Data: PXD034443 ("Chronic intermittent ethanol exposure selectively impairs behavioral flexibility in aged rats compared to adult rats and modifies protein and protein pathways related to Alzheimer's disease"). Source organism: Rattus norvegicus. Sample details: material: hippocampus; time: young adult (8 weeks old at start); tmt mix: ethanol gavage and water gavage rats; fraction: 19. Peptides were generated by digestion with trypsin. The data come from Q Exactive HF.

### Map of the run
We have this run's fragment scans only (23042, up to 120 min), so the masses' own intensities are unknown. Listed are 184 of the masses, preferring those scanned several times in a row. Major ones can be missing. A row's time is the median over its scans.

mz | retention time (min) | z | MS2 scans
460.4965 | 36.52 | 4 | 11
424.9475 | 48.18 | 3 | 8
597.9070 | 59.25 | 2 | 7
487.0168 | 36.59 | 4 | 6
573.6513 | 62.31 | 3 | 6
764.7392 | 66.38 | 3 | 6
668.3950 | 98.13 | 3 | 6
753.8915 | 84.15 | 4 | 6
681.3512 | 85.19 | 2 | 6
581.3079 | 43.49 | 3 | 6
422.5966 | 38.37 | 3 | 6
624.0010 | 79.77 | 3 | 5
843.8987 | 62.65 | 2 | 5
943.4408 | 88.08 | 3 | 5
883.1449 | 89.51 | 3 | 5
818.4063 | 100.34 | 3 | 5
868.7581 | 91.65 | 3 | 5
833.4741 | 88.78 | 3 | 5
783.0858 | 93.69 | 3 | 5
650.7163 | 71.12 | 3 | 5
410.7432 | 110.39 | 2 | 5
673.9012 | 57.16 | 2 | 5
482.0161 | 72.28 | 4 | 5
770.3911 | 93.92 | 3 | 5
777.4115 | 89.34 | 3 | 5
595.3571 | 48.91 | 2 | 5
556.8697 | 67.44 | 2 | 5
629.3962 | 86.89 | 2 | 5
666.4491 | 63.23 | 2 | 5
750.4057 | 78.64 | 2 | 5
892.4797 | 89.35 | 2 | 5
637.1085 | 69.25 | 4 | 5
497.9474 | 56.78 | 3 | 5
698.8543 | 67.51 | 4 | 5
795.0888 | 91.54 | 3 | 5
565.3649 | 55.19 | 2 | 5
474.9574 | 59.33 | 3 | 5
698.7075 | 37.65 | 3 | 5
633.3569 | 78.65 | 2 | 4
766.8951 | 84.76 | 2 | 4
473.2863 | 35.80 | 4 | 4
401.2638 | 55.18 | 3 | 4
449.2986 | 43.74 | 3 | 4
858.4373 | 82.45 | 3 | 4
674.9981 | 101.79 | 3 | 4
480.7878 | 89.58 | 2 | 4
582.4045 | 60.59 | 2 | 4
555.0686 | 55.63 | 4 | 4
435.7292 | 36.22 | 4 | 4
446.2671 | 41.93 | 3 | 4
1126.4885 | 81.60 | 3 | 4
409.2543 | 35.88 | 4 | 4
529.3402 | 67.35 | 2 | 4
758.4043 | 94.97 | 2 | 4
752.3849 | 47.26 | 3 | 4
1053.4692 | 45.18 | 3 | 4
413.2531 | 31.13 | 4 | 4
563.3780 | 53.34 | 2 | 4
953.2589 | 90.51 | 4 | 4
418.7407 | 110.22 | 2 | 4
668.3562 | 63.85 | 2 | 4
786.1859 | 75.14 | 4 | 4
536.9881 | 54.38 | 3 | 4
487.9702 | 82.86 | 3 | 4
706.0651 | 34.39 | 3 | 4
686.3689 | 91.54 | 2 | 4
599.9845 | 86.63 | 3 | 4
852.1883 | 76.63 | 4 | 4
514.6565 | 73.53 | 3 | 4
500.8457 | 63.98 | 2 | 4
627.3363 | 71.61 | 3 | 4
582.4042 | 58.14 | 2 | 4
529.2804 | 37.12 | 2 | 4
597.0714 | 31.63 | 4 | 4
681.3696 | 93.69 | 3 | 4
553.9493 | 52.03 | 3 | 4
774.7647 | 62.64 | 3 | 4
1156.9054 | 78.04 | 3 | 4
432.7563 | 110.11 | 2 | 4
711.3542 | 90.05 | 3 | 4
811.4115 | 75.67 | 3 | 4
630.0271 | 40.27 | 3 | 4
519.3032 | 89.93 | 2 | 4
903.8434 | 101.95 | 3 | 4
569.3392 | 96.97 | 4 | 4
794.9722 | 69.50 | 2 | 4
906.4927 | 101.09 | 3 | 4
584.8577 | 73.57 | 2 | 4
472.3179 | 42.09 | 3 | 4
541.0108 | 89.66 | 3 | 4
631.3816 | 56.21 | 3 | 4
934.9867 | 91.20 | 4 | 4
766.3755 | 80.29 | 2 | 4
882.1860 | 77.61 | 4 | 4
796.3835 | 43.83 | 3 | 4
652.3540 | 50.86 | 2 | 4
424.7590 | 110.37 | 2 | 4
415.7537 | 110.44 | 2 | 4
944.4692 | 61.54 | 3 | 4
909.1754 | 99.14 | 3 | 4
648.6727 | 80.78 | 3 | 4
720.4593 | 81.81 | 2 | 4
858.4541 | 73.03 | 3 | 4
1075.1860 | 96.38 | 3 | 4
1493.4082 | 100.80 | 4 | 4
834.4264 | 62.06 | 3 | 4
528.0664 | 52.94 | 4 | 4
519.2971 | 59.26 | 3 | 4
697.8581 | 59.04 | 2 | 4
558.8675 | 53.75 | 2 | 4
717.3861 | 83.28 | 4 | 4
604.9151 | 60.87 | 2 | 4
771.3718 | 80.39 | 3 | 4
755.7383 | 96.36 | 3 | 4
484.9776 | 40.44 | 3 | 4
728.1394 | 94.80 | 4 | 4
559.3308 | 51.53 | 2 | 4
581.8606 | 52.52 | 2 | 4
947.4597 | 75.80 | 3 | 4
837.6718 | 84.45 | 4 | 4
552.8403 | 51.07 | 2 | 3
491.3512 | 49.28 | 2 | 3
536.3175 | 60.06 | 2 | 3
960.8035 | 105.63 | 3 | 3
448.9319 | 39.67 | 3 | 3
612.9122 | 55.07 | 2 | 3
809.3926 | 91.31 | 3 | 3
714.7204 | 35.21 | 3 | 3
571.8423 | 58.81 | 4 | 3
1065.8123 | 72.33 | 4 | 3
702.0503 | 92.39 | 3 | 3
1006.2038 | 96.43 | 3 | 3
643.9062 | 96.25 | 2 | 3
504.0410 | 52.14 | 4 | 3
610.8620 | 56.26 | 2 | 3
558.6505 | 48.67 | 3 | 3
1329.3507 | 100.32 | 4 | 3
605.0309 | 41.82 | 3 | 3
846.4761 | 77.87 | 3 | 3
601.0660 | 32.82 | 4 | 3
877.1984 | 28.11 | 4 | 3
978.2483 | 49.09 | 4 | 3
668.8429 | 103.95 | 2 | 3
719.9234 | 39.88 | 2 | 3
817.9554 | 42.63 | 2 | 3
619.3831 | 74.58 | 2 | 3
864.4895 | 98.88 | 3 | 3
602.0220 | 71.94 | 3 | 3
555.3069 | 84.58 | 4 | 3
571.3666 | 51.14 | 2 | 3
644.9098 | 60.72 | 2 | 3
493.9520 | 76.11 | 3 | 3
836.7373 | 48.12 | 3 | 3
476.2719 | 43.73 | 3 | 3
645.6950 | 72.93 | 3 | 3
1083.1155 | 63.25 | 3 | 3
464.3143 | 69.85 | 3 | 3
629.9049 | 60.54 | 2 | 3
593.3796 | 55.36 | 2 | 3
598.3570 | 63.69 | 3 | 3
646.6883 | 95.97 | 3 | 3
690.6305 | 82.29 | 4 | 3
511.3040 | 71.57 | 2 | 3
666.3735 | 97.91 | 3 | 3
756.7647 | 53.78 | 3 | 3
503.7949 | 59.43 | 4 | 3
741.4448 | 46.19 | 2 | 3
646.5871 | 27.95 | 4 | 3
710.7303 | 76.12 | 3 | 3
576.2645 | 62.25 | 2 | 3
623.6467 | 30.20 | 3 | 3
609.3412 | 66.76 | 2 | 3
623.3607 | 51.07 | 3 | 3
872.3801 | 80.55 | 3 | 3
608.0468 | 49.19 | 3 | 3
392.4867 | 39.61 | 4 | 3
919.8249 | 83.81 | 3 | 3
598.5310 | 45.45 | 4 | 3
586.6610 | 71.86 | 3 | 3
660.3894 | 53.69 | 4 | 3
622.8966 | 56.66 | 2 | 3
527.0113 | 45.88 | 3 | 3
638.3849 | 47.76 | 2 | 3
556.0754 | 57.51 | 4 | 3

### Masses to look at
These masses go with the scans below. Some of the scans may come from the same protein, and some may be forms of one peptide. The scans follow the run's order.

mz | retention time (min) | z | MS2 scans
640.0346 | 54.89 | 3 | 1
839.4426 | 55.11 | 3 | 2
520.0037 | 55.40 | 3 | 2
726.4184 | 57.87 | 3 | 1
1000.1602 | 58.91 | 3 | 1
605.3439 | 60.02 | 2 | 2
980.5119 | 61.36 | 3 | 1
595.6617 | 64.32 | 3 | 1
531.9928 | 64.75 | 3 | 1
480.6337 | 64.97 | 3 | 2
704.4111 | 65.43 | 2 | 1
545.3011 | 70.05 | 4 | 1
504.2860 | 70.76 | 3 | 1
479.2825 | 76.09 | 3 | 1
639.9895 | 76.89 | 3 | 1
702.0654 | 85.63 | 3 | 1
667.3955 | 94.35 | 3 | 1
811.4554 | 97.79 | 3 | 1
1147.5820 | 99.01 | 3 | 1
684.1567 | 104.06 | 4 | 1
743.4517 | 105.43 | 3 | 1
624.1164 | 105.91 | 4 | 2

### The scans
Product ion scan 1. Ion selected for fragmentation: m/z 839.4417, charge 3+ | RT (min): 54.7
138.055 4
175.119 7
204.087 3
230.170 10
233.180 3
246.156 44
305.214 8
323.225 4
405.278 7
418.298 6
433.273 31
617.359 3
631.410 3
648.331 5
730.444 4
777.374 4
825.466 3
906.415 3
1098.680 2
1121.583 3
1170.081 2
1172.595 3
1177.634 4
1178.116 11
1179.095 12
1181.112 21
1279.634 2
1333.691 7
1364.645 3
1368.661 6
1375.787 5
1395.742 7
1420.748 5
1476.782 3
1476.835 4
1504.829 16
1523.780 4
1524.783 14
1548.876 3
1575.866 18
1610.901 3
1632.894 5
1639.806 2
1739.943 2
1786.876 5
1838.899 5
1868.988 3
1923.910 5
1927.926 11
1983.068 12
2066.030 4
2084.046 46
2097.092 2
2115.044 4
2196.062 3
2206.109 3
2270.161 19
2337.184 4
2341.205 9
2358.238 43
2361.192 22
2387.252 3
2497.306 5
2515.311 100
Interpretation: [TMTpro]-QPSLFDEGK[TMTpro]EETSVDAR (0.99)
From: Exosome complex component 10 (Exosc10, D4A1X2)
Matched peaks: 175.119 (y1 +R), 246.156 (y2 +A), 648.331 (y6), 777.374 (y7 +E), 906.415 (y8 +E), 1395.742 (y10 +GK[TMTpro]), 1524.783 (y11 +E), 1639.806 (y12 +D), 1786.876 (y13 +F), 2084.046 (y16 +PSL), 433.273 (b1 +[TMTpro]-Q), 617.359 (b3 +PS), 730.444 (b4 +L), 1121.583 (b7 +FDE), 1610.901 (b9 +GK[TMTpro]), 1739.943 (b10 +E), 1868.988 (b11 +E), 2066.030 (y16-H2O), 405.278 (a1), 305.214 (cleaved tag)

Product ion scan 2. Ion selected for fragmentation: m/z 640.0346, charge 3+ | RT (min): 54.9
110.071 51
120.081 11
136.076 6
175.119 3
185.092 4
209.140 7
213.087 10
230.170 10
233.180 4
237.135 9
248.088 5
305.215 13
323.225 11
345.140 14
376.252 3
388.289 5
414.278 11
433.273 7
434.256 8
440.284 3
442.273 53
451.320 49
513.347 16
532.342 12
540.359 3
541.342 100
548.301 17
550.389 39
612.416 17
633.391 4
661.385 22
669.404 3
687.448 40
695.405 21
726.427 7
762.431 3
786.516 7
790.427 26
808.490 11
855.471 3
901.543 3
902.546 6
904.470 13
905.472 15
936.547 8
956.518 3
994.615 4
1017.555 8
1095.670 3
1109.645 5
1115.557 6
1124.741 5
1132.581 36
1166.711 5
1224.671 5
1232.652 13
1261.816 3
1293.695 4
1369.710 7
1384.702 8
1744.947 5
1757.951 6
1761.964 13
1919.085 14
Interpretation: [TMTpro]-ENLENIDVHVK[TMTpro] (0.99)
From: Leukocyte elastase inhibitor A (Serpinb1a, Q4G075)
Matched peaks: 451.320 (y1 +K[TMTpro]), 550.389 (y2 +V), 687.448 (y3 +H), 786.516 (y4 +V), 901.543 (y5 +D), 434.256 (b1 +[TMTpro]-E), 548.301 (b2 +N), 661.385 (b3 +L), 790.427 (b4 +E), 904.470 (b5 +N), 1017.555 (b6 +I), 1132.581 (b7 +D), 442.273 (y5-H2O^2), 1115.557 (b7-NH3), 633.391 (a3), 762.431 (a4), 209.140 (int(VH-CO)), 237.135 (int(VH)), 110.071 (H immonium), 305.215 (cleaved tag)

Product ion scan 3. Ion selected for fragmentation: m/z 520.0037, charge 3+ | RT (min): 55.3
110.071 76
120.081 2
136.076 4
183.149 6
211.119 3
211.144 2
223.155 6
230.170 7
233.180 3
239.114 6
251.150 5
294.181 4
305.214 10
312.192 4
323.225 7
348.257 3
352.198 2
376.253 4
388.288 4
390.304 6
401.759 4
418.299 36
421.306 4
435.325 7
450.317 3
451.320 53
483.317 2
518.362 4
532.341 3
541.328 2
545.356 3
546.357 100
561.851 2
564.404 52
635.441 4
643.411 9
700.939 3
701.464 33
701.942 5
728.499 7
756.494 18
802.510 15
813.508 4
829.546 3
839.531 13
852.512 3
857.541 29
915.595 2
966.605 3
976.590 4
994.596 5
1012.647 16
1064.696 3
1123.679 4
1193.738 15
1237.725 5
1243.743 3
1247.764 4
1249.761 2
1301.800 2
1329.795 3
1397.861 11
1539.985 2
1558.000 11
Interpretation: [TMTpro]-LQPLTHLK[TMTpro] (0.99)
From: Protein tyrosine phosphatase domain-containing protein 1 (Ptpdc1, A6J6Y8)
Matched peaks: 451.320 (y1 +K[TMTpro]), 564.404 (y2 +L), 701.464 (y3 +H), 802.510 (y4 +T), 401.759 (y4^2), 915.595 (y5 +L), 1012.647 (y6 +P), 418.299 (b1 +[TMTpro]-L), 546.357 (b2 +Q), 643.411 (b3 +P), 756.494 (b4 +L), 857.541 (b5 +T), 994.596 (b6 +H), 1123.679 (y7-NH3), 561.851 (y7-H2O^2), 839.531 (b5-H2O), 976.590 (b6-H2O), 390.304 (a1), 518.362 (a2), 728.499 (a4), 829.546 (a5), 966.605 (a6), 1558.000 (parent), 183.149 (int(PL-CO)), 211.119 (int(TH-CO)), 211.144 (int(PL)), 223.155 (int(HL-CO)), 239.114 (int(TH)), 251.150 (int(HL)), 294.181 (int(PLT-H2O)), 312.192 (int(PLT)), 352.198 (int(LTH)), 110.071 (H immonium), 305.214 (cleaved tag)

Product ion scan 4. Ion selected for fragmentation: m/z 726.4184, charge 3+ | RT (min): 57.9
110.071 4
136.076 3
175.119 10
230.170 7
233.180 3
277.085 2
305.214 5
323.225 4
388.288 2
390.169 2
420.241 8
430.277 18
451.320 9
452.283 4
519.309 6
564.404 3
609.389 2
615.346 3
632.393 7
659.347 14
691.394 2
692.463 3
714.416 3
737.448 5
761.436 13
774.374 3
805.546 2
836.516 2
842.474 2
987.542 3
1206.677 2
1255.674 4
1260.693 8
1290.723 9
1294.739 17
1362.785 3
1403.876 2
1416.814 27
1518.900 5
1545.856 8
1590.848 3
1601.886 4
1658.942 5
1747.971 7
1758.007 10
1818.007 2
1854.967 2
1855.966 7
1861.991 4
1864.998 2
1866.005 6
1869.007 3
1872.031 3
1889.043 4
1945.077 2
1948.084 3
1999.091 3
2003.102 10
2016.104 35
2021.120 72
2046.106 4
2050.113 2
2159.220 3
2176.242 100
Interpretation: [TMTpro]-DVIEPIK[TMTpro]DNDAAIR (0.99)
From: Methylenetetrahydrofolate reductase (Mthfr, A6IU41)
Matched peaks: 175.119 (y1 +R), 430.277 (y4 +AAI), 659.347 (y6 +ND), 774.374 (y7 +D), 1206.677 (y8 +K[TMTpro]), 1416.814 (y10 +PI), 1545.856 (y11 +E), 1658.942 (y12 +I), 1758.007 (y13 +V), 420.241 (b1 +[TMTpro]-D), 519.309 (b2 +V), 632.393 (b3 +I), 761.436 (b4 +E), 1403.876 (b7 +PIK[TMTpro]), 1518.900 (b8 +D), 1747.971 (b10 +ND), 1872.031 (b12-H2O), 987.542 (int(PIK[TMTpro]DND)), 305.214 (cleaved tag)

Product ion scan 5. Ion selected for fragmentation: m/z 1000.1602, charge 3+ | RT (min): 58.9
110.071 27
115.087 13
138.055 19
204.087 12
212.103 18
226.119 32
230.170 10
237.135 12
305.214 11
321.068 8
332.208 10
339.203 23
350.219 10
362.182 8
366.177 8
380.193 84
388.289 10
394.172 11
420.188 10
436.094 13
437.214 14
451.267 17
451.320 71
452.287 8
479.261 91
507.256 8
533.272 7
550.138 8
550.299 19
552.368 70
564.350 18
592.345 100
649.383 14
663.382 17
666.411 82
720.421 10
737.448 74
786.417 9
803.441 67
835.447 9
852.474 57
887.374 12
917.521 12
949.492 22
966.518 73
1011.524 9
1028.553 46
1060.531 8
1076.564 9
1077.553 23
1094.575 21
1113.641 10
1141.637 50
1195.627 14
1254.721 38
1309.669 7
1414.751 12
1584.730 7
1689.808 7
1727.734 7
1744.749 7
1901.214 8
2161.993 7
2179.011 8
Interpretation: LEHVLPNPQLLC[Carbamidomethyl]C[Carbamidomethyl]DNTQNDANTK[TMTpro] (0.99)
From: SH3-containing GRB2-like protein 3-interacting protein 1 (Sgip1, P0DJJ3)
Matched peaks: 451.320 (y1 +K[TMTpro]), 552.368 (y2 +T), 666.411 (y3 +N), 737.448 (y4 +A), 852.474 (y5 +D), 966.518 (y6 +N), 1094.575 (y7 +Q), 1195.627 (y8 +T), 1309.669 (y9 +N), 1584.730 (y11 +C[Carbamidomethyl]D), 1744.749 (y12 +C[Carbamidomethyl]), 380.193 (b3 +LEH), 479.261 (b4 +V), 592.345 (b5 +L), 803.441 (b7 +PN), 1028.553 (b9 +PQ), 1141.637 (b10 +L), 1254.721 (b11 +L), 1414.751 (b12 +C[Carbamidomethyl]), 1689.808 (b14 +C[Carbamidomethyl]D), 649.383 (y3-NH3), 720.421 (y4-NH3), 835.447 (y5-NH3), 949.492 (y6-NH3), 1076.564 (y7-H2O), 1077.553 (y7-NH3), 1727.734 (y12-NH3), 2179.011 (y16-NH3), 362.182 (b3-H2O), 786.417 (b7-NH3), 1011.524 (b9-NH3), 451.267 (a4), 564.350 (a5), 1113.641 (a10), 212.103 (int(PN)), 226.119 (int(PQ)), 237.135 (int(HV)), 321.068 (int(C[Carbamidomethyl]C[Carbamidomethyl])), 339.203 (int(PQL)), 350.219 (int(HVL)), 366.177 (int(EHV)), 436.094 (int(C[Carbamidomethyl]C[Carbamidomethyl]D)), 437.214 (int(PNPQ)), 452.287 (int(PQLL)), 550.138 (int(C[Carbamidomethyl]C[Carbamidomethyl]DN)), 550.299 (int(PNPQL)), 663.382 (int(PNPQLL)), 110.071 (H immonium), 305.214 (cleaved tag)

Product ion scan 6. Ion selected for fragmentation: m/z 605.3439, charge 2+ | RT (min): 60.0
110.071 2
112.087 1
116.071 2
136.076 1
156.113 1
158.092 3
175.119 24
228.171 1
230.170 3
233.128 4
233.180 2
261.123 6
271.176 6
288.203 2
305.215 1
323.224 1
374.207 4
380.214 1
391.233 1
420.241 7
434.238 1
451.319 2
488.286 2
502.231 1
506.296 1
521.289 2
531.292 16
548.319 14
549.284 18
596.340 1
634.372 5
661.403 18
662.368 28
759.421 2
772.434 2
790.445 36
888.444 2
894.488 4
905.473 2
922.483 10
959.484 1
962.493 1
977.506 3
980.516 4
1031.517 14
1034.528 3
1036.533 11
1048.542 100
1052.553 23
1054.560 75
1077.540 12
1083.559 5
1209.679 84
Interpretation: [TMTpro]-DEIPYLR (0.50) or [TMTpro]-DELPYLR (0.50)
From: Cytosol aminopeptidase (Lap3, Q68FS4) (or a close relative)
Matched peaks, assuming the first: 175.119 (y1 +R), 288.203 (y2 +L), 548.319 (y4 +PY), 661.403 (y5 +I), 790.445 (y6 +E), 420.241 (b1 +[TMTpro]-D), 549.284 (b2 +E), 662.368 (b3 +I), 759.421 (b4 +P), 922.483 (b5 +Y), 158.092 (y1-NH3), 271.176 (y2-NH3), 434.238 (y3-NH3), 531.292 (y4-NH3), 772.434 (y6-H2O), 521.289 (a2), 634.372 (a3), 894.488 (a5), 596.340 (parent-H2O^2), 1209.679 (parent), 374.207 (int(IPY)), 112.087 (R-NH3 immonium), 136.076 (Y immonium), 305.215 (cleaved tag)

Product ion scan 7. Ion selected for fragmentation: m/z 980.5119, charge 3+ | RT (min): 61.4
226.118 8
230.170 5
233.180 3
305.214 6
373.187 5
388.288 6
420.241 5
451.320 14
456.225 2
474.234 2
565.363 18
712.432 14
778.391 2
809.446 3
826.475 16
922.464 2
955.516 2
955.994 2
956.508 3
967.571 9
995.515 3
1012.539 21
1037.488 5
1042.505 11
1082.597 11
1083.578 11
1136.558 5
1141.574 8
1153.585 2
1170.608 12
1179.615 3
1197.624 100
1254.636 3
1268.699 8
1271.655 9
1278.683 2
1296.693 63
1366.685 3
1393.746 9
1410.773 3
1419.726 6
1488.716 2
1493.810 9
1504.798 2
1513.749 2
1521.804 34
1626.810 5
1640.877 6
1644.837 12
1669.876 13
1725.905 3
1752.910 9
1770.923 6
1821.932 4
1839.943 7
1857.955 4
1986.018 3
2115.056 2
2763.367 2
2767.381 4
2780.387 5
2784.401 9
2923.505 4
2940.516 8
Interpretation: [TMTpro]-DK[TMTpro]DDDVPQFTSAGENFNK[TMTpro] (0.99)
From: Cytosol aminopeptidase (Lap3, Q68FS4)
Matched peaks: 451.320 (y1 +K[TMTpro]), 565.363 (y2 +N), 712.432 (y3 +F), 826.475 (y4 +N), 955.516 (y5 +E), 1012.539 (y6 +G), 1083.578 (y7 +A), 1170.608 (y8 +S), 1271.655 (y9 +T), 420.241 (b1 +[TMTpro]-D), 967.571 (b3 +K[TMTpro]D), 1082.597 (b4 +D), 1197.624 (b5 +D), 1296.693 (b6 +V), 1393.746 (b7 +P), 1521.804 (b8 +Q), 809.446 (y4-NH3), 995.515 (y6-NH3), 1153.585 (y8-NH3), 1254.636 (y9-NH3), 1626.810 (y12-NH3), 1179.615 (b5-H2O), 1278.683 (b6-H2O), 955.994 (b12-NH3^2), 1268.699 (a6), 1493.810 (a8), 226.118 (int(PQ)), 373.187 (int(PQF)), 474.234 (int(PQFT)), 778.391 (int(K[TMTpro]DDD)), 305.214 (cleaved tag)

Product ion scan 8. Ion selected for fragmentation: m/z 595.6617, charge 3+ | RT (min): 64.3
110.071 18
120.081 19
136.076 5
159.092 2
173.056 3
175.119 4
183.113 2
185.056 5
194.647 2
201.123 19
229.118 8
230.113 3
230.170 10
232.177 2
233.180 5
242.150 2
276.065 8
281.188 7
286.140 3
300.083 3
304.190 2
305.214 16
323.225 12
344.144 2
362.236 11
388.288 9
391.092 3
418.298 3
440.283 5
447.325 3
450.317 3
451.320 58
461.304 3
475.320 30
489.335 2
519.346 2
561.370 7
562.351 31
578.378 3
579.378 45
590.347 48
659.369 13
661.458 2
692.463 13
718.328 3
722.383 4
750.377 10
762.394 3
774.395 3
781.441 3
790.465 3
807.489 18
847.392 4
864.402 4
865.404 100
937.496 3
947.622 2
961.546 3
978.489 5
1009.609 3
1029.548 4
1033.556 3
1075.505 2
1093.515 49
Interpretation: [TMTpro]-GLDC[Carbamidomethyl]DIDIQK[TMTpro] (0.99)
From: Tyrosine-protein phosphatase non-receptor type 6 (Ptpn6, P81718)
Matched peaks: 451.320 (y1 +K[TMTpro]), 579.378 (y2 +Q), 692.463 (y3 +I), 807.489 (y4 +D), 362.236 (b1 +[TMTpro]-G), 475.320 (b2 +L), 590.347 (b3 +D), 750.377 (b4 +C[Carbamidomethyl]), 865.404 (b5 +D), 978.489 (b6 +I), 1093.515 (b7 +D), 561.370 (y2-H2O), 790.465 (y4-NH3), 847.392 (b5-H2O), 1075.505 (b7-H2O), 447.325 (a2), 562.351 (a3), 722.383 (a4), 201.123 (int(LD-CO)), 229.118 (int(LD)), 242.150 (int(IQ)), 276.065 (int(DC[Carbamidomethyl])), 344.144 (int(DID)), 391.092 (int(DC[Carbamidomethyl]D)), 305.214 (cleaved tag)

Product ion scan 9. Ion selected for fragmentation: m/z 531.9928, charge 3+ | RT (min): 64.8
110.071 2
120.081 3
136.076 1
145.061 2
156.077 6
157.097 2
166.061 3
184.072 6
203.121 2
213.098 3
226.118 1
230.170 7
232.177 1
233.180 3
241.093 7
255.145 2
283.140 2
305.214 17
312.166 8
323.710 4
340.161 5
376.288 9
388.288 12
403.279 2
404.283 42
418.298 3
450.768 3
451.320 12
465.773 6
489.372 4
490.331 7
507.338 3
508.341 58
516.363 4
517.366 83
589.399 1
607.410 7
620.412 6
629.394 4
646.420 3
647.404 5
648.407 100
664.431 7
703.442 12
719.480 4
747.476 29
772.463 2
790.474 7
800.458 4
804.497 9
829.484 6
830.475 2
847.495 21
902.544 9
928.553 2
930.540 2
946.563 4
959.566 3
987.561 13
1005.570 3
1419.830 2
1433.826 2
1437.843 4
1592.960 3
Interpretation: none found

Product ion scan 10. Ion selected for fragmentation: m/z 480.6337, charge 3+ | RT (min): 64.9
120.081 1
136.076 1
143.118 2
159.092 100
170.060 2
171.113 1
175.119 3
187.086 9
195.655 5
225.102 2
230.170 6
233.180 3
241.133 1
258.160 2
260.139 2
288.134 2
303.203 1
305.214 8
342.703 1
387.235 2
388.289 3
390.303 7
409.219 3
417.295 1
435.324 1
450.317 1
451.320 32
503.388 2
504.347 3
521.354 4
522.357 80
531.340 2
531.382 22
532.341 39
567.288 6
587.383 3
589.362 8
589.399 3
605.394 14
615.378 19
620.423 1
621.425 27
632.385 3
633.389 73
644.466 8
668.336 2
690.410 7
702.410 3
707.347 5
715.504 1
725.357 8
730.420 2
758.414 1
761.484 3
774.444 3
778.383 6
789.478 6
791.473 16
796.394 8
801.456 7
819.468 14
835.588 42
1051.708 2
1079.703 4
Interpretation: [TMTpro]-INTWVAK[TMTpro] (0.99)
From: Serpin B6 (Serpinb6a, A0ABK0LM84)
Matched peaks: 451.320 (y1 +K[TMTpro]), 522.357 (y2 +A), 621.425 (y3 +V), 532.341 (b2 +[TMTpro]-IN), 633.389 (b3 +T), 819.468 (b4 +W), 615.378 (b3-H2O), 801.456 (b4-H2O), 390.303 (a1), 504.347 (a2), 605.394 (a3), 791.473 (a4), 143.118 (int(VA-CO)), 171.113 (int(VA)), 260.139 (int(TW-CO)), 288.134 (int(TW)), 159.092 (W immonium), 305.214 (cleaved tag)
Looks chimeric with: [TMTpro]-LIIAGTSAYAR/3 at m/z 480.62, with 175.119 (y1), 409.219 (y3), 531.382 (b2), 567.288 (y5), 644.466 (b3), 668.336 (y6), 715.504 (b4), 725.357 (y7), 796.394 (y8)

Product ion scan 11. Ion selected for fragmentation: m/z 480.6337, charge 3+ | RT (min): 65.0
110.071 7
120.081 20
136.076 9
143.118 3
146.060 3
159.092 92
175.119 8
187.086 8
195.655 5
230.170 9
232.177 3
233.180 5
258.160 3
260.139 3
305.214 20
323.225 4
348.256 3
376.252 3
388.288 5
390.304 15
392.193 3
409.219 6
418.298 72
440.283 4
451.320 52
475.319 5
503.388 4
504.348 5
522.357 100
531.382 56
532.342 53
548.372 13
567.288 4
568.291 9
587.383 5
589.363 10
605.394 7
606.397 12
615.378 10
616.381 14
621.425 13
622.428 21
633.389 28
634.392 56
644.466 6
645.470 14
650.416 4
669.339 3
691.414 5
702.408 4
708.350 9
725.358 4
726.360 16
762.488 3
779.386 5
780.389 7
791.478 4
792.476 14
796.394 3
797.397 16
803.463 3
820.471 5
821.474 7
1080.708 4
Same precursor as scan 10 and at about the same time. Shared peaks include scan 10's b2, b3, y1, y2 and y3.
Interpretation: [TMTpro]-INTWVAK[TMTpro] (0.98)
From: Serpin B6 (Serpinb6a, A0ABK0LM84)
Matched peaks: 451.320 (y1 +K[TMTpro]), 522.357 (y2 +A), 621.425 (y3 +V), 418.298 (b1 +[TMTpro]-I), 532.342 (b2 +N), 633.389 (b3 +T), 615.378 (b3-H2O), 390.304 (a1), 504.348 (a2), 605.394 (a3), 159.092 (W immonium), 305.214 (cleaved tag)
Looks chimeric with: [TMTpro]-LIIAGTSAYAR/3 at m/z 480.62, with 175.119 (y1), 409.219 (y3), 531.382 (b2), 567.288 (y5), 644.466 (b3), 725.358 (y7), 796.394 (y8)

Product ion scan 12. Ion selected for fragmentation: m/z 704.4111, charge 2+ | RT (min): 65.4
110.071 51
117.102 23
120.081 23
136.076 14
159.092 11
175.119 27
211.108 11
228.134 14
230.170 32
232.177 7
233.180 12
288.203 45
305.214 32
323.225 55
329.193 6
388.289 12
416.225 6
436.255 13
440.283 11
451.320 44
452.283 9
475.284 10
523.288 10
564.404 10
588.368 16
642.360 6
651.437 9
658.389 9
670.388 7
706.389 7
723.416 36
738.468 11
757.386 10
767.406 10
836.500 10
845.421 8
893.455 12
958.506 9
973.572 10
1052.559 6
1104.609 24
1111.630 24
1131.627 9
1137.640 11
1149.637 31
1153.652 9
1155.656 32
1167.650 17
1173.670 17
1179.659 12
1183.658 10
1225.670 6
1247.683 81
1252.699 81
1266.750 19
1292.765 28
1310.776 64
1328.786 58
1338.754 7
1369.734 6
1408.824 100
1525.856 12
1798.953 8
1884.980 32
Interpretation: [TMTpro]-MSFSSLK[TMTpro] (0.90)
From: Merlin (Nf2, Q63648)
Matched peaks: 451.320 (y1 +K[TMTpro]), 564.404 (y2 +L), 651.437 (y3 +S), 738.468 (y4 +S), 436.255 (b1 +[TMTpro]-M), 523.288 (b2 +S), 757.386 (b4 +FS), 642.360 (a3), 120.081 (F immonium), 305.214 (cleaved tag)

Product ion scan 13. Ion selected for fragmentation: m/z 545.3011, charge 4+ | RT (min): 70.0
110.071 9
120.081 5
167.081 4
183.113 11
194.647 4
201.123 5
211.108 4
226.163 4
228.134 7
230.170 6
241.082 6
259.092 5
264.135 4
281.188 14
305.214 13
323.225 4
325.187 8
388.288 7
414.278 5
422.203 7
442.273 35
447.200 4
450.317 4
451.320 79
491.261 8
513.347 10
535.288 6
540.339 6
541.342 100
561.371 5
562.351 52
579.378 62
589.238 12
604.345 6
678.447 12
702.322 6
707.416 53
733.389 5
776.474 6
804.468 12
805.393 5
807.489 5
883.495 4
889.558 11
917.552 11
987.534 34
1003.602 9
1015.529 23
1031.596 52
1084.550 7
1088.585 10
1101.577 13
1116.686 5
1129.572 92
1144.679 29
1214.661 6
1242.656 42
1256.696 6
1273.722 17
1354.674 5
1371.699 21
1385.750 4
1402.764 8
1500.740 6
Interpretation: [TMTpro]-HVPS[Phospho]PLNLEEVQK[TMTpro] (0.98)
From: SH3-containing GRB2-like protein 3-interacting protein 1 (Sgip1, P0DJJ3)
Matched peaks: 451.320 (y1 +K[TMTpro]), 226.163 (y1^2), 579.378 (y2 +Q), 678.447 (y3 +V), 807.489 (y4 +E), 442.273 (b1 +[TMTpro]-H), 541.342 (b2 +V), 805.393 (b4 +PS[Phospho]), 1015.529 (b6 +PL), 1129.572 (b7 +N), 1242.656 (b8 +L), 1371.699 (b9 +E), 1500.740 (b10 +E), 561.371 (y2-H2O), 562.351 (y2-NH3), 707.416 (b4-H3PO4), 804.468 (b5-H3PO4), 917.552 (b6-H3PO4), 1031.596 (b7-H3PO4), 1144.679 (b8-H3PO4), 1273.722 (b9-H3PO4), 1354.674 (b9-NH3), 1402.764 (b10-H3PO4), 414.278 (a1), 513.347 (a2), 987.534 (a6), 1101.577 (a7), 1214.661 (a8), 228.134 (int(LN)), 241.082 (int(EE-H2O)), 259.092 (int(EE)), 325.187 (int(PLN)), 589.238 (int(PS[Phospho]PLN)), 702.322 (int(PS[Phospho]PLNL)), 110.071 (H immonium), 305.214 (cleaved tag)

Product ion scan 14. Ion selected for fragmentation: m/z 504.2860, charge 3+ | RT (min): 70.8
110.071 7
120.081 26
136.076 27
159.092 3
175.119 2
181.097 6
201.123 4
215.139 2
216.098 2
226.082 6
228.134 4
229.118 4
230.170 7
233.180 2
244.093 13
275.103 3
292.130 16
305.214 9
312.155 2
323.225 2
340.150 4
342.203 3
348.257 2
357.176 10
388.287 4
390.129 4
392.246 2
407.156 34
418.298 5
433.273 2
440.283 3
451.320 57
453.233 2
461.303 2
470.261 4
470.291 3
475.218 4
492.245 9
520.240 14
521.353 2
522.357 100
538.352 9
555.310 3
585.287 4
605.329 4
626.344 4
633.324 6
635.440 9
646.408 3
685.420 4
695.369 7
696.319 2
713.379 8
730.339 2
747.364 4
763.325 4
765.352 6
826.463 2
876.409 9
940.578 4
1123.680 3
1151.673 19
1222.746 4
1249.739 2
Interpretation: YQDILNEIAK[TMTpro] (0.99)
From: IQ motif containing GTPase activating protein 2 (Iqgap2, A0A8I6AM38)
Matched peaks: 451.320 (y1 +K[TMTpro]), 522.357 (y2 +A), 635.440 (y3 +I), 292.130 (b2 +YQ), 407.156 (b3 +D), 520.240 (b4 +I), 633.324 (b5 +L), 747.364 (b6 +N), 876.409 (b7 +E), 275.103 (b2-NH3), 390.129 (b3-NH3), 730.339 (b6-NH3), 492.245 (a4), 605.329 (a5), 201.123 (int(DI-CO)), 216.098 (int(QD-CO)), 228.134 (int(LN)), 229.118 (int(DI)), 244.093 (int(QD)), 342.203 (int(DIL)), 357.176 (int(QDI)), 470.261 (int(QDIL)), 136.076 (Y immonium), 305.214 (cleaved tag)

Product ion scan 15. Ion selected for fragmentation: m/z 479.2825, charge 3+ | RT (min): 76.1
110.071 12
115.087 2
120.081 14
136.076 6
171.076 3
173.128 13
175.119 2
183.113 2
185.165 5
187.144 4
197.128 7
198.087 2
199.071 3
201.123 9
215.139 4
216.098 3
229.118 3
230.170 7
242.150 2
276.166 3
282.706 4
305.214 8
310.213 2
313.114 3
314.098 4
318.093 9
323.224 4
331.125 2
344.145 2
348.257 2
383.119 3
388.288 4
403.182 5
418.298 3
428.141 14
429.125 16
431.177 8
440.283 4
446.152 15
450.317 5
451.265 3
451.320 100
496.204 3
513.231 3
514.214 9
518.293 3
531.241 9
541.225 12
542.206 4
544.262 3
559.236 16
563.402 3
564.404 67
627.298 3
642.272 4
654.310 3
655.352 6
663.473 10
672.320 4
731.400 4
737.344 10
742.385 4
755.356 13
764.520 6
Interpretation: QSDDILTVLK[TMTpro] (0.99)
From: IQ motif containing GTPase activating protein 2 (Iqgap2, A0A8I6AM38)
Matched peaks: 451.320 (y1 +K[TMTpro]), 564.404 (y2 +L), 282.706 (y2^2), 663.473 (y3 +V), 764.520 (y4 +T), 216.098 (b2 +QS), 331.125 (b3 +D), 446.152 (b4 +D), 559.236 (b5 +I), 672.320 (b6 +L), 198.087 (b2-H2O), 199.071 (b2-NH3), 313.114 (b3-H2O), 314.098 (b3-NH3), 428.141 (b4-H2O), 429.125 (b4-NH3), 541.225 (b5-H2O), 542.206 (b5-NH3), 654.310 (b6-H2O), 755.356 (b7-H2O), 531.241 (a5), 173.128 (int(TV-CO)), 183.113 (int(TV-H2O)), 187.144 (int(LT-CO)), 197.128 (int(LT-H2O)), 201.123 (int(TV)), 215.139 (int(LT)), 229.118 (int(DI)), 318.093 (int(SDD)), 344.145 (int(DDI)), 431.177 (int(SDDI)), 305.214 (cleaved tag)

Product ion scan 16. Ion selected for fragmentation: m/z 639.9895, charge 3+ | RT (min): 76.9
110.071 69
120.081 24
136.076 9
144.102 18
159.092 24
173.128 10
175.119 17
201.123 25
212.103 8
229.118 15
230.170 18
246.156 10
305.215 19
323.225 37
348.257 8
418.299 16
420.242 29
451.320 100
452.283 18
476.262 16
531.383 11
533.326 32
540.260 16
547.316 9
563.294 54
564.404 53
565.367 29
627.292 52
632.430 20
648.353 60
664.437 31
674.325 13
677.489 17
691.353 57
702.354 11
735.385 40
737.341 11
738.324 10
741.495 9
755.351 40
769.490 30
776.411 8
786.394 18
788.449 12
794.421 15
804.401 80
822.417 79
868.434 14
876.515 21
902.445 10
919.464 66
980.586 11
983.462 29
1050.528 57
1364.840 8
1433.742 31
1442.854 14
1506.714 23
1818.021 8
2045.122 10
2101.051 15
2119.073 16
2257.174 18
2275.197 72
Interpretation: [TMTpro]-LSDDSC[Carbamidomethyl]PVEC[Carbamidomethyl]K[TMTpro] (0.80)
From: Mediator of RNA polymerase II transcription subunit 14 (Med14, D4A020), if the peptide is right
Matched peaks: 451.320 (y1 +K[TMTpro]), 418.299 (b1 +[TMTpro]-L), 735.385 (b4 +SDD), 822.417 (b5 +S), 540.260 (y6-NH3^2), 804.401 (b5-H2O), 794.421 (a5), 305.215 (cleaved tag)

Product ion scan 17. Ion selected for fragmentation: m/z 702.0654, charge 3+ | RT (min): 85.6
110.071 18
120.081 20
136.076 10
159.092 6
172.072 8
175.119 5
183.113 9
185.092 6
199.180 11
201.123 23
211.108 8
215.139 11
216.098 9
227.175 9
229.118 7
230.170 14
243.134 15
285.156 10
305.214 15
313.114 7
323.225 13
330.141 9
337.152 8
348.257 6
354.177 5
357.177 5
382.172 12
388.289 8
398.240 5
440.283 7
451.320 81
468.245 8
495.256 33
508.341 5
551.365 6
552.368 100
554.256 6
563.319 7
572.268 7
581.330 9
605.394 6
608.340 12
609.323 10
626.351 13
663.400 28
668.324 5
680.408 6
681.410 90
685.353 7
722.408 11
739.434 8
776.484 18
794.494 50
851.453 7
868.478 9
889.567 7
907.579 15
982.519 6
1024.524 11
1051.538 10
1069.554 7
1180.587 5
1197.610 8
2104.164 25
Interpretation: EVGNLLLENSQLLETK[TMTpro] (0.99)
From: C-Jun-amino-terminal kinase-interacting protein 3 (Mapk8ip3, E9PSK7)
Matched peaks: 451.320 (y1 +K[TMTpro]), 552.368 (y2 +T), 681.410 (y3 +E), 794.494 (y4 +L), 907.579 (y5 +L), 229.118 (b2 +EV), 626.351 (b6), 739.434 (b7 +L), 868.478 (b8 +E), 982.519 (b9 +N), 1069.554 (b10 +S), 1197.610 (b11 +Q), 663.400 (y3-H2O), 776.484 (y4-H2O), 889.567 (y5-H2O), 211.108 (b2-H2O), 382.172 (b4-H2O), 495.256 (b5-H2O), 608.340 (b6-H2O), 609.323 (b6-NH3), 722.408 (b7-NH3), 851.453 (b8-NH3), 1051.538 (b10-H2O), 1180.587 (b11-NH3), 201.123 (a2), 172.072 (int(GN)), 199.180 (int(LL-CO)), 215.139 (int(LE-CO)), 216.098 (int(SQ)), 227.175 (int(LL)), 243.134 (int(LE)), 285.156 (int(GNL)), 330.141 (int(NSQ)), 357.177 (int(LEN)), 398.240 (int(GNLL)), 305.214 (cleaved tag)

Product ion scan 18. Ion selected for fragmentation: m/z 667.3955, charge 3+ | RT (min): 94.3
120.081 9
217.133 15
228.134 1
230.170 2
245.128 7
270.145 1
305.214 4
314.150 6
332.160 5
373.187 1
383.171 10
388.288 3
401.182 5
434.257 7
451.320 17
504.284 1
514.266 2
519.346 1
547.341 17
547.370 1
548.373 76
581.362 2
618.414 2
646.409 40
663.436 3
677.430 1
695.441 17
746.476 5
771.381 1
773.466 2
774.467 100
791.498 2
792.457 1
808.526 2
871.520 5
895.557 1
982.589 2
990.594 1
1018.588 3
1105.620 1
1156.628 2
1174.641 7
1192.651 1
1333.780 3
Interpretation: [TMTpro]-ELVQPFSSLFPK[TMTpro] (0.99)
From: dipeptidyl-peptidase IV (Dpp9, A0A8I6GBE0)
Matched peaks: 451.320 (y1 +K[TMTpro]), 548.373 (y2 +P), 695.441 (y3 +F), 808.526 (y4 +L), 895.557 (y5 +S), 982.589 (y6 +S), 434.257 (b1 +[TMTpro]-E), 547.341 (b2 +L), 646.409 (b3 +V), 774.467 (b4 +Q), 871.520 (b5 +P), 1018.588 (b6 +F), 1105.620 (b7 +S), 1192.651 (b8 +S), 677.430 (y3-H2O), 791.498 (y4-NH3), 1174.641 (b8-H2O), 519.346 (a2), 618.414 (a3), 746.476 (a4), 990.594 (a6), 217.133 (int(PF-CO)), 228.134 (int(VQ)), 245.128 (int(PF)), 314.150 (int(PFS-H2O)), 332.160 (int(PFS)), 373.187 (int(QPF)), 120.081 (F immonium), 305.214 (cleaved tag)

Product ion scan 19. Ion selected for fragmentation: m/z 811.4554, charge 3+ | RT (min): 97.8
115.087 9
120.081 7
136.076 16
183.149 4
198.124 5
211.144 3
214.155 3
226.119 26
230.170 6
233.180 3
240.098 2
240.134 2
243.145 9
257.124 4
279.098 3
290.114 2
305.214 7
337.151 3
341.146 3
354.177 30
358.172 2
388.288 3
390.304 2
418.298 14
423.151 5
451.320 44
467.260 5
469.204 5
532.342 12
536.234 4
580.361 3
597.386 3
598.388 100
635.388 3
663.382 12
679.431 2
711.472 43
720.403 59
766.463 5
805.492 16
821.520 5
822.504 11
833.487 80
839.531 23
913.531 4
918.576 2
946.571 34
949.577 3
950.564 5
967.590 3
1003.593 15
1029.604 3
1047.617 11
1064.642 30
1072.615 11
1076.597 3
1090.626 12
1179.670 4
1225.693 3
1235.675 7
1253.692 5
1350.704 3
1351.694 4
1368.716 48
Interpretation: [TMTpro]-LNMGILGSYDPQQIFK[TMTpro] (0.99)
From: TNF receptor associated factor 7 (Traf7, A0A8I6AMJ5)
Matched peaks: 451.320 (y1 +K[TMTpro]), 598.388 (y2 +F), 711.472 (y3 +I), 839.531 (y4 +Q), 967.590 (y5 +Q), 1064.642 (y6 +P), 1179.670 (y7 +D), 418.298 (b1 +[TMTpro]-L), 532.342 (b2 +N), 663.382 (b3 +M), 720.403 (b4 +G), 833.487 (b5 +I), 946.571 (b6 +L), 1003.593 (b7 +G), 1090.626 (b8 +S), 1253.692 (b9 +Y), 1368.716 (b10 +D), 821.520 (y4-H2O), 822.504 (y4-NH3), 950.564 (y5-NH3), 1047.617 (y6-NH3), 1072.615 (b8-H2O), 1235.675 (b9-H2O), 1350.704 (b10-H2O), 1351.694 (b10-NH3), 390.304 (a1), 635.388 (a3), 805.492 (a5), 918.576 (a6), 1225.693 (a9), 198.124 (int(PQ-CO)), 226.119 (int(PQ)), 257.124 (int(QQ)), 279.098 (int(YD)), 341.146 (int(DPQ)), 354.177 (int(PQQ)), 423.151 (int(GSYD)), 467.260 (int(PQQI)), 469.204 (int(DPQQ)), 120.081 (F immonium), 136.076 (Y immonium), 305.214 (cleaved tag)

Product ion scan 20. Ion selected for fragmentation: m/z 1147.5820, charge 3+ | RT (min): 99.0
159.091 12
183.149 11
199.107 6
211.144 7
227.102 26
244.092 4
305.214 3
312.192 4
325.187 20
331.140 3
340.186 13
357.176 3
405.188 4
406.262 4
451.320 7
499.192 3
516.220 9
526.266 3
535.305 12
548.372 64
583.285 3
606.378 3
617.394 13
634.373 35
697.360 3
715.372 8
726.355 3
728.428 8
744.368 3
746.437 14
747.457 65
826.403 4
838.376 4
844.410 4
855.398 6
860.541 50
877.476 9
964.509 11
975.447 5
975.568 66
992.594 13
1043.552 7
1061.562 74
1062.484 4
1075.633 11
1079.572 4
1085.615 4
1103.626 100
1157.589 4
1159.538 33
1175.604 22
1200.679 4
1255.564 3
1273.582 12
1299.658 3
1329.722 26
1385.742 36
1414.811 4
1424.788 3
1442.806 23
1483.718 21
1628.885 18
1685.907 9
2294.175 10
Interpretation: [TMTpro]-TEVLLDQPEIWGSGQPINPSMES[Phospho]PK[TMTpro] (0.99)
From: SH3-containing GRB2-like protein 3-interacting protein 1 (Sgip1, P0DJJ3)
Matched peaks: 451.320 (y1 +K[TMTpro]), 548.372 (y2 +P), 715.372 (y3 +S[Phospho]), 844.410 (y4 +E), 975.447 (y5 +M), 1062.484 (y6 +S), 1159.538 (y7 +P), 1273.582 (y8 +N), 1483.718 (y10 +PI), 406.262 (b1 +[TMTpro]-T), 535.305 (b2 +E), 634.373 (b3 +V), 747.457 (b4 +L), 860.541 (b5 +L), 975.568 (b6 +D), 1103.626 (b7 +Q), 1200.679 (b8 +P), 1329.722 (b9 +E), 1442.806 (b10 +I), 1628.885 (b11 +W), 1685.907 (b12 +G), 617.394 (y3-H3PO4), 697.360 (y3-H2O), 746.437 (y4-H3PO4), 826.403 (y4-H2O), 877.476 (y5-H3PO4), 964.509 (y6-H3PO4), 1061.562 (y7-H3PO4), 1175.604 (y8-H3PO4), 1255.564 (y8-H2O), 1385.742 (y10-H3PO4), 1085.615 (b7-H2O), 1424.788 (b10-H2O), 606.378 (a3), 1075.633 (a7), 1414.811 (a10), 183.149 (int(PI-CO)), 199.107 (int(PE-CO)), 211.144 (int(PI)), 227.102 (int(PE)), 244.092 (int(DQ)), 325.187 (int(PIN)), 331.140 (int(WGS)), 340.186 (int(PEI)), 357.176 (int(LDQ)), 526.266 (int(PEIW)), 583.285 (int(PEIWG)), 159.091 (W immonium), 305.214 (cleaved tag)

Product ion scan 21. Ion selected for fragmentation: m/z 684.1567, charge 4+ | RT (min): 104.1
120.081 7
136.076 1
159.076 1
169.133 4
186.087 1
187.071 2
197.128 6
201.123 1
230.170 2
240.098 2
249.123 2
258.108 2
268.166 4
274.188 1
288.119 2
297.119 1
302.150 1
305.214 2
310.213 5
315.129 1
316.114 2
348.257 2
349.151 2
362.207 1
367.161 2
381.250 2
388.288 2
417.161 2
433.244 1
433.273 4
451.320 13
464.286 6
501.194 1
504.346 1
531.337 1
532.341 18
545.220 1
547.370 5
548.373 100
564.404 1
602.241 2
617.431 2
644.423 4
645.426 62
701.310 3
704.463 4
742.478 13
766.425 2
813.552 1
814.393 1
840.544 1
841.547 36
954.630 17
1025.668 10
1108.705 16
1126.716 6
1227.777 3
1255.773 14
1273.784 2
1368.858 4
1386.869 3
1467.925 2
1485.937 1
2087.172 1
Interpretation: [TMTpro]-GAVIPVLATFIVTGEEQGVPK[TMTpro] (0.99)
From: Methylmalonyl-CoA mutase, mitochondrial (Mmut, D3ZKG1)
Matched peaks: 451.320 (y1 +K[TMTpro]), 548.373 (y2 +P), 704.463 (y4 +GV), 433.273 (b2 +[TMTpro]-GA), 532.341 (b3 +V), 645.426 (b4 +I), 742.478 (b5 +P), 841.547 (b6 +V), 954.630 (b7 +L), 1025.668 (b8 +A), 1126.716 (b9 +T), 1273.784 (b10 +F), 1386.869 (b11 +I), 1485.937 (b12 +V), 2087.172 (b18), 1108.705 (b9-H2O), 1255.773 (b10-H2O), 1368.858 (b11-H2O), 1467.925 (b12-H2O), 504.346 (a3), 617.431 (a4), 813.552 (a6), 159.076 (int(TG)), 169.133 (int(PV-CO)), 186.087 (int(QG)), 187.071 (int(GE)), 197.128 (int(PV)), 201.123 (int(VT)), 240.098 (int(EQ-H2O)), 249.123 (int(TF)), 258.108 (int(EQ)), 288.119 (int(TGE)), 297.119 (int(EQG-H2O)), 310.213 (int(VIP)), 315.129 (int(EQG)), 316.114 (int(GEE)), 362.207 (int(TFI)), 381.250 (int(AVIP)), 417.161 (int(TGEE)), 433.244 (int(LATF)), 120.081 (F immonium), 305.214 (cleaved tag)

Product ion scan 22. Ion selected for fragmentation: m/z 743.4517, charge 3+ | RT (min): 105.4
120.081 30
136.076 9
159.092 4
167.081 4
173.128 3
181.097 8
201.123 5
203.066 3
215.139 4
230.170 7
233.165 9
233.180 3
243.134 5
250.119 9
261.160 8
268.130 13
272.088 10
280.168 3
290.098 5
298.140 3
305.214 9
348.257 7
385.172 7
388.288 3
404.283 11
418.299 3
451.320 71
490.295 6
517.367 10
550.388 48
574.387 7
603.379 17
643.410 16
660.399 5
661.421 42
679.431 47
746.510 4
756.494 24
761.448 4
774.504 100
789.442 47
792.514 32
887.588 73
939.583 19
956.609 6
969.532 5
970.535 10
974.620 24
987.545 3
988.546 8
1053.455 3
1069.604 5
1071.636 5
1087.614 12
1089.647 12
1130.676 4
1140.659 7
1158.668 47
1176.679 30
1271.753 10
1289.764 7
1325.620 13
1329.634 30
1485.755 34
Interpretation: [TMTpro]-VLGSLLSDSLFLEVK[TMTpro] (0.99)
From: Peroxisomal targeting signal 1 receptor (Pex5, Q2M2R8)
Matched peaks: 451.320 (y1 +K[TMTpro]), 550.388 (y2 +V), 679.431 (y3 +E), 792.514 (y4 +L), 939.583 (y5 +F), 404.283 (b1 +[TMTpro]-V), 517.367 (b2 +L), 574.387 (b3 +G), 661.421 (b4 +S), 774.504 (b5 +L), 887.588 (b6 +L), 974.620 (b7 +S), 1089.647 (b8 +D), 1176.679 (b9 +S), 1289.764 (b10 +L), 643.410 (b4-H2O), 756.494 (b5-H2O), 956.609 (b7-H2O), 1071.636 (b8-H2O), 1158.668 (b9-H2O), 1271.753 (b10-H2O), 746.510 (a5), 173.128 (int(SL-CO)), 201.123 (int(SL)), 203.066 (int(SD)), 215.139 (int(LE-CO)), 233.165 (int(LF-CO)), 243.134 (int(LE)), 261.160 (int(LF)), 272.088 (int(SDS-H2O)), 290.098 (int(SDS)), 120.081 (F immonium), 305.214 (cleaved tag)

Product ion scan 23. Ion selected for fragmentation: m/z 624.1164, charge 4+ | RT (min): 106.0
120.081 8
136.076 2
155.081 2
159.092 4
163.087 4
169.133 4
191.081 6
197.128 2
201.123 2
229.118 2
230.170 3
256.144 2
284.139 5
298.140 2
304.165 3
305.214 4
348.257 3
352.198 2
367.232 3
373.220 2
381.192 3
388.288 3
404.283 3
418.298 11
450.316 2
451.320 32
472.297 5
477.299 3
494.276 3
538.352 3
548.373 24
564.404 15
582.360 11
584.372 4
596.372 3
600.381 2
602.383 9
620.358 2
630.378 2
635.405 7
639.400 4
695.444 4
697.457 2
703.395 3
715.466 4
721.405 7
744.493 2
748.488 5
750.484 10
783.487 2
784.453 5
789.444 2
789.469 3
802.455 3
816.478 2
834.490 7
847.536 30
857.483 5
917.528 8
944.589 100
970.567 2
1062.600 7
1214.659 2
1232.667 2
Interpretation: [TMTpro]-LPSISDLDSIFGPVLSPK[TMTpro] (0.99)
From: SH3-containing GRB2-like protein 3-interacting protein 1 (Sgip1, P0DJJ3)
Matched peaks: 451.320 (y1 +K[TMTpro]), 548.373 (y2 +P), 635.405 (y3 +S), 748.488 (y4 +L), 418.298 (b1 +[TMTpro]-L), 602.383 (b3 +PS), 715.466 (b4 +I), 917.528 (b6 +SD), 1232.667 (b9 +LDS), 584.372 (b3-H2O), 697.457 (b4-H2O), 1214.659 (b9-H2O), 367.232 (int(GPVL)), 120.081 (F immonium), 305.214 (cleaved tag)
Looks chimeric with: [TMTpro]-ELQNLIQELLQAR/3 at m/z 624.70, with 600.381 (y5), 789.444 (b4), 857.483 (y7), 970.567 (y8)

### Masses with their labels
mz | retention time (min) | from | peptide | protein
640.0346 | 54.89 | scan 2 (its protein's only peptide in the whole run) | [TMTpro]-ENLENIDVHVK[TMTpro] | Serpinb1a (rests on one peptide)
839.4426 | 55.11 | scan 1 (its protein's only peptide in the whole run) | [TMTpro]-QPSLFDEGK[TMTpro]EETSVDAR | Exosc10 (rests on one peptide)
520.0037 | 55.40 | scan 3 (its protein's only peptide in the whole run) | [TMTpro]-LQPLTHLK[TMTpro] | Ptpdc1 (rests on one peptide)
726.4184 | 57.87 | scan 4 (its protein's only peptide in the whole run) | [TMTpro]-DVIEPIK[TMTpro]DNDAAIR | Mthfr (rests on one peptide)
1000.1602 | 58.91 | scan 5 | LEHVLPNPQLLC[Carbamidomethyl]C[Carbamidomethyl]DNTQNDANTK[TMTpro] | Sgip1
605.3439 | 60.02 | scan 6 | [TMTpro]-DEIPYLR (I or L uncertain) | Lap3 (or a close relative)
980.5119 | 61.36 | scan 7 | [TMTpro]-DK[TMTpro]DDDVPQFTSAGENFNK[TMTpro] | Lap3
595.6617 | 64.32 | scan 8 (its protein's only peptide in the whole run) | [TMTpro]-GLDC[Carbamidomethyl]DIDIQK[TMTpro] | Ptpn6 (rests on one peptide)
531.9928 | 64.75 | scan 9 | no label | -
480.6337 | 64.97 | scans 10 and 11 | [TMTpro]-INTWVAK[TMTpro] | Serpinb6a
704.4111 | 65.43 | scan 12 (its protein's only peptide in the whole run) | [TMTpro]-MSFSSLK[TMTpro] | Nf2 (rests on one peptide)
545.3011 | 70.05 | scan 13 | [TMTpro]-HVPS[Phospho]PLNLEEVQK[TMTpro] | Sgip1
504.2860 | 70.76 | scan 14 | YQDILNEIAK[TMTpro] | Iqgap2
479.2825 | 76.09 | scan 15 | QSDDILTVLK[TMTpro] | Iqgap2
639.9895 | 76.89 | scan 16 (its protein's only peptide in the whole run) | [TMTpro]-LSDDSC[Carbamidomethyl]PVEC[Carbamidomethyl]K[TMTpro] (uncertain) | Med14, if the peptide is right (rests on one peptide)
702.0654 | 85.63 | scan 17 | EVGNLLLENSQLLETK[TMTpro] | Mapk8ip3
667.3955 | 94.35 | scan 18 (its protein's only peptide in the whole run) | [TMTpro]-ELVQPFSSLFPK[TMTpro] | Dpp9 (rests on one peptide)
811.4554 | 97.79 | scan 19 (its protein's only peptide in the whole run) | [TMTpro]-LNMGILGSYDPQQIFK[TMTpro] | Traf7 (rests on one peptide)
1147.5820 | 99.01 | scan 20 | [TMTpro]-TEVLLDQPEIWGSGQPINPSMES[Phospho]PK[TMTpro] | Sgip1
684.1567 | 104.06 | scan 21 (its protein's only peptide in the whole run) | [TMTpro]-GAVIPVLATFIVTGEEQGVPK[TMTpro] | Mmut (rests on one peptide)
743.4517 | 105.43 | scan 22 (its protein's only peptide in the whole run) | [TMTpro]-VLGSLLSDSLFLEVK[TMTpro] | Pex5 (rests on one peptide)
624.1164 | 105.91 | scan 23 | [TMTpro]-LPSISDLDSIFGPVLSPK[TMTpro] | Sgip1

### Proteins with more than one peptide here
- Scans 5, 13, 20 and 23: 4 peptides of SH3-containing GRB2-like protein 3-interacting protein 1 (Sgip1, P0DJJ3). These scans cover residues 214-238, 285-302, 368-380 and 620-642 of its 827 residues.
- Scans 6 and 7: 2 peptides of Cytosol aminopeptidase (Lap3, Q68FS4). These scans cover residues 44-61 and 490-496 of its 519 residues. 1 of the peptides could also come from a close relative.
- Scans 14 and 15: 2 peptides of IQ motif containing GTPase activating protein 2 (Iqgap2, A0A8I6AM38). These scans cover residues 553-562 and 1393-1402 of its 1575 residues.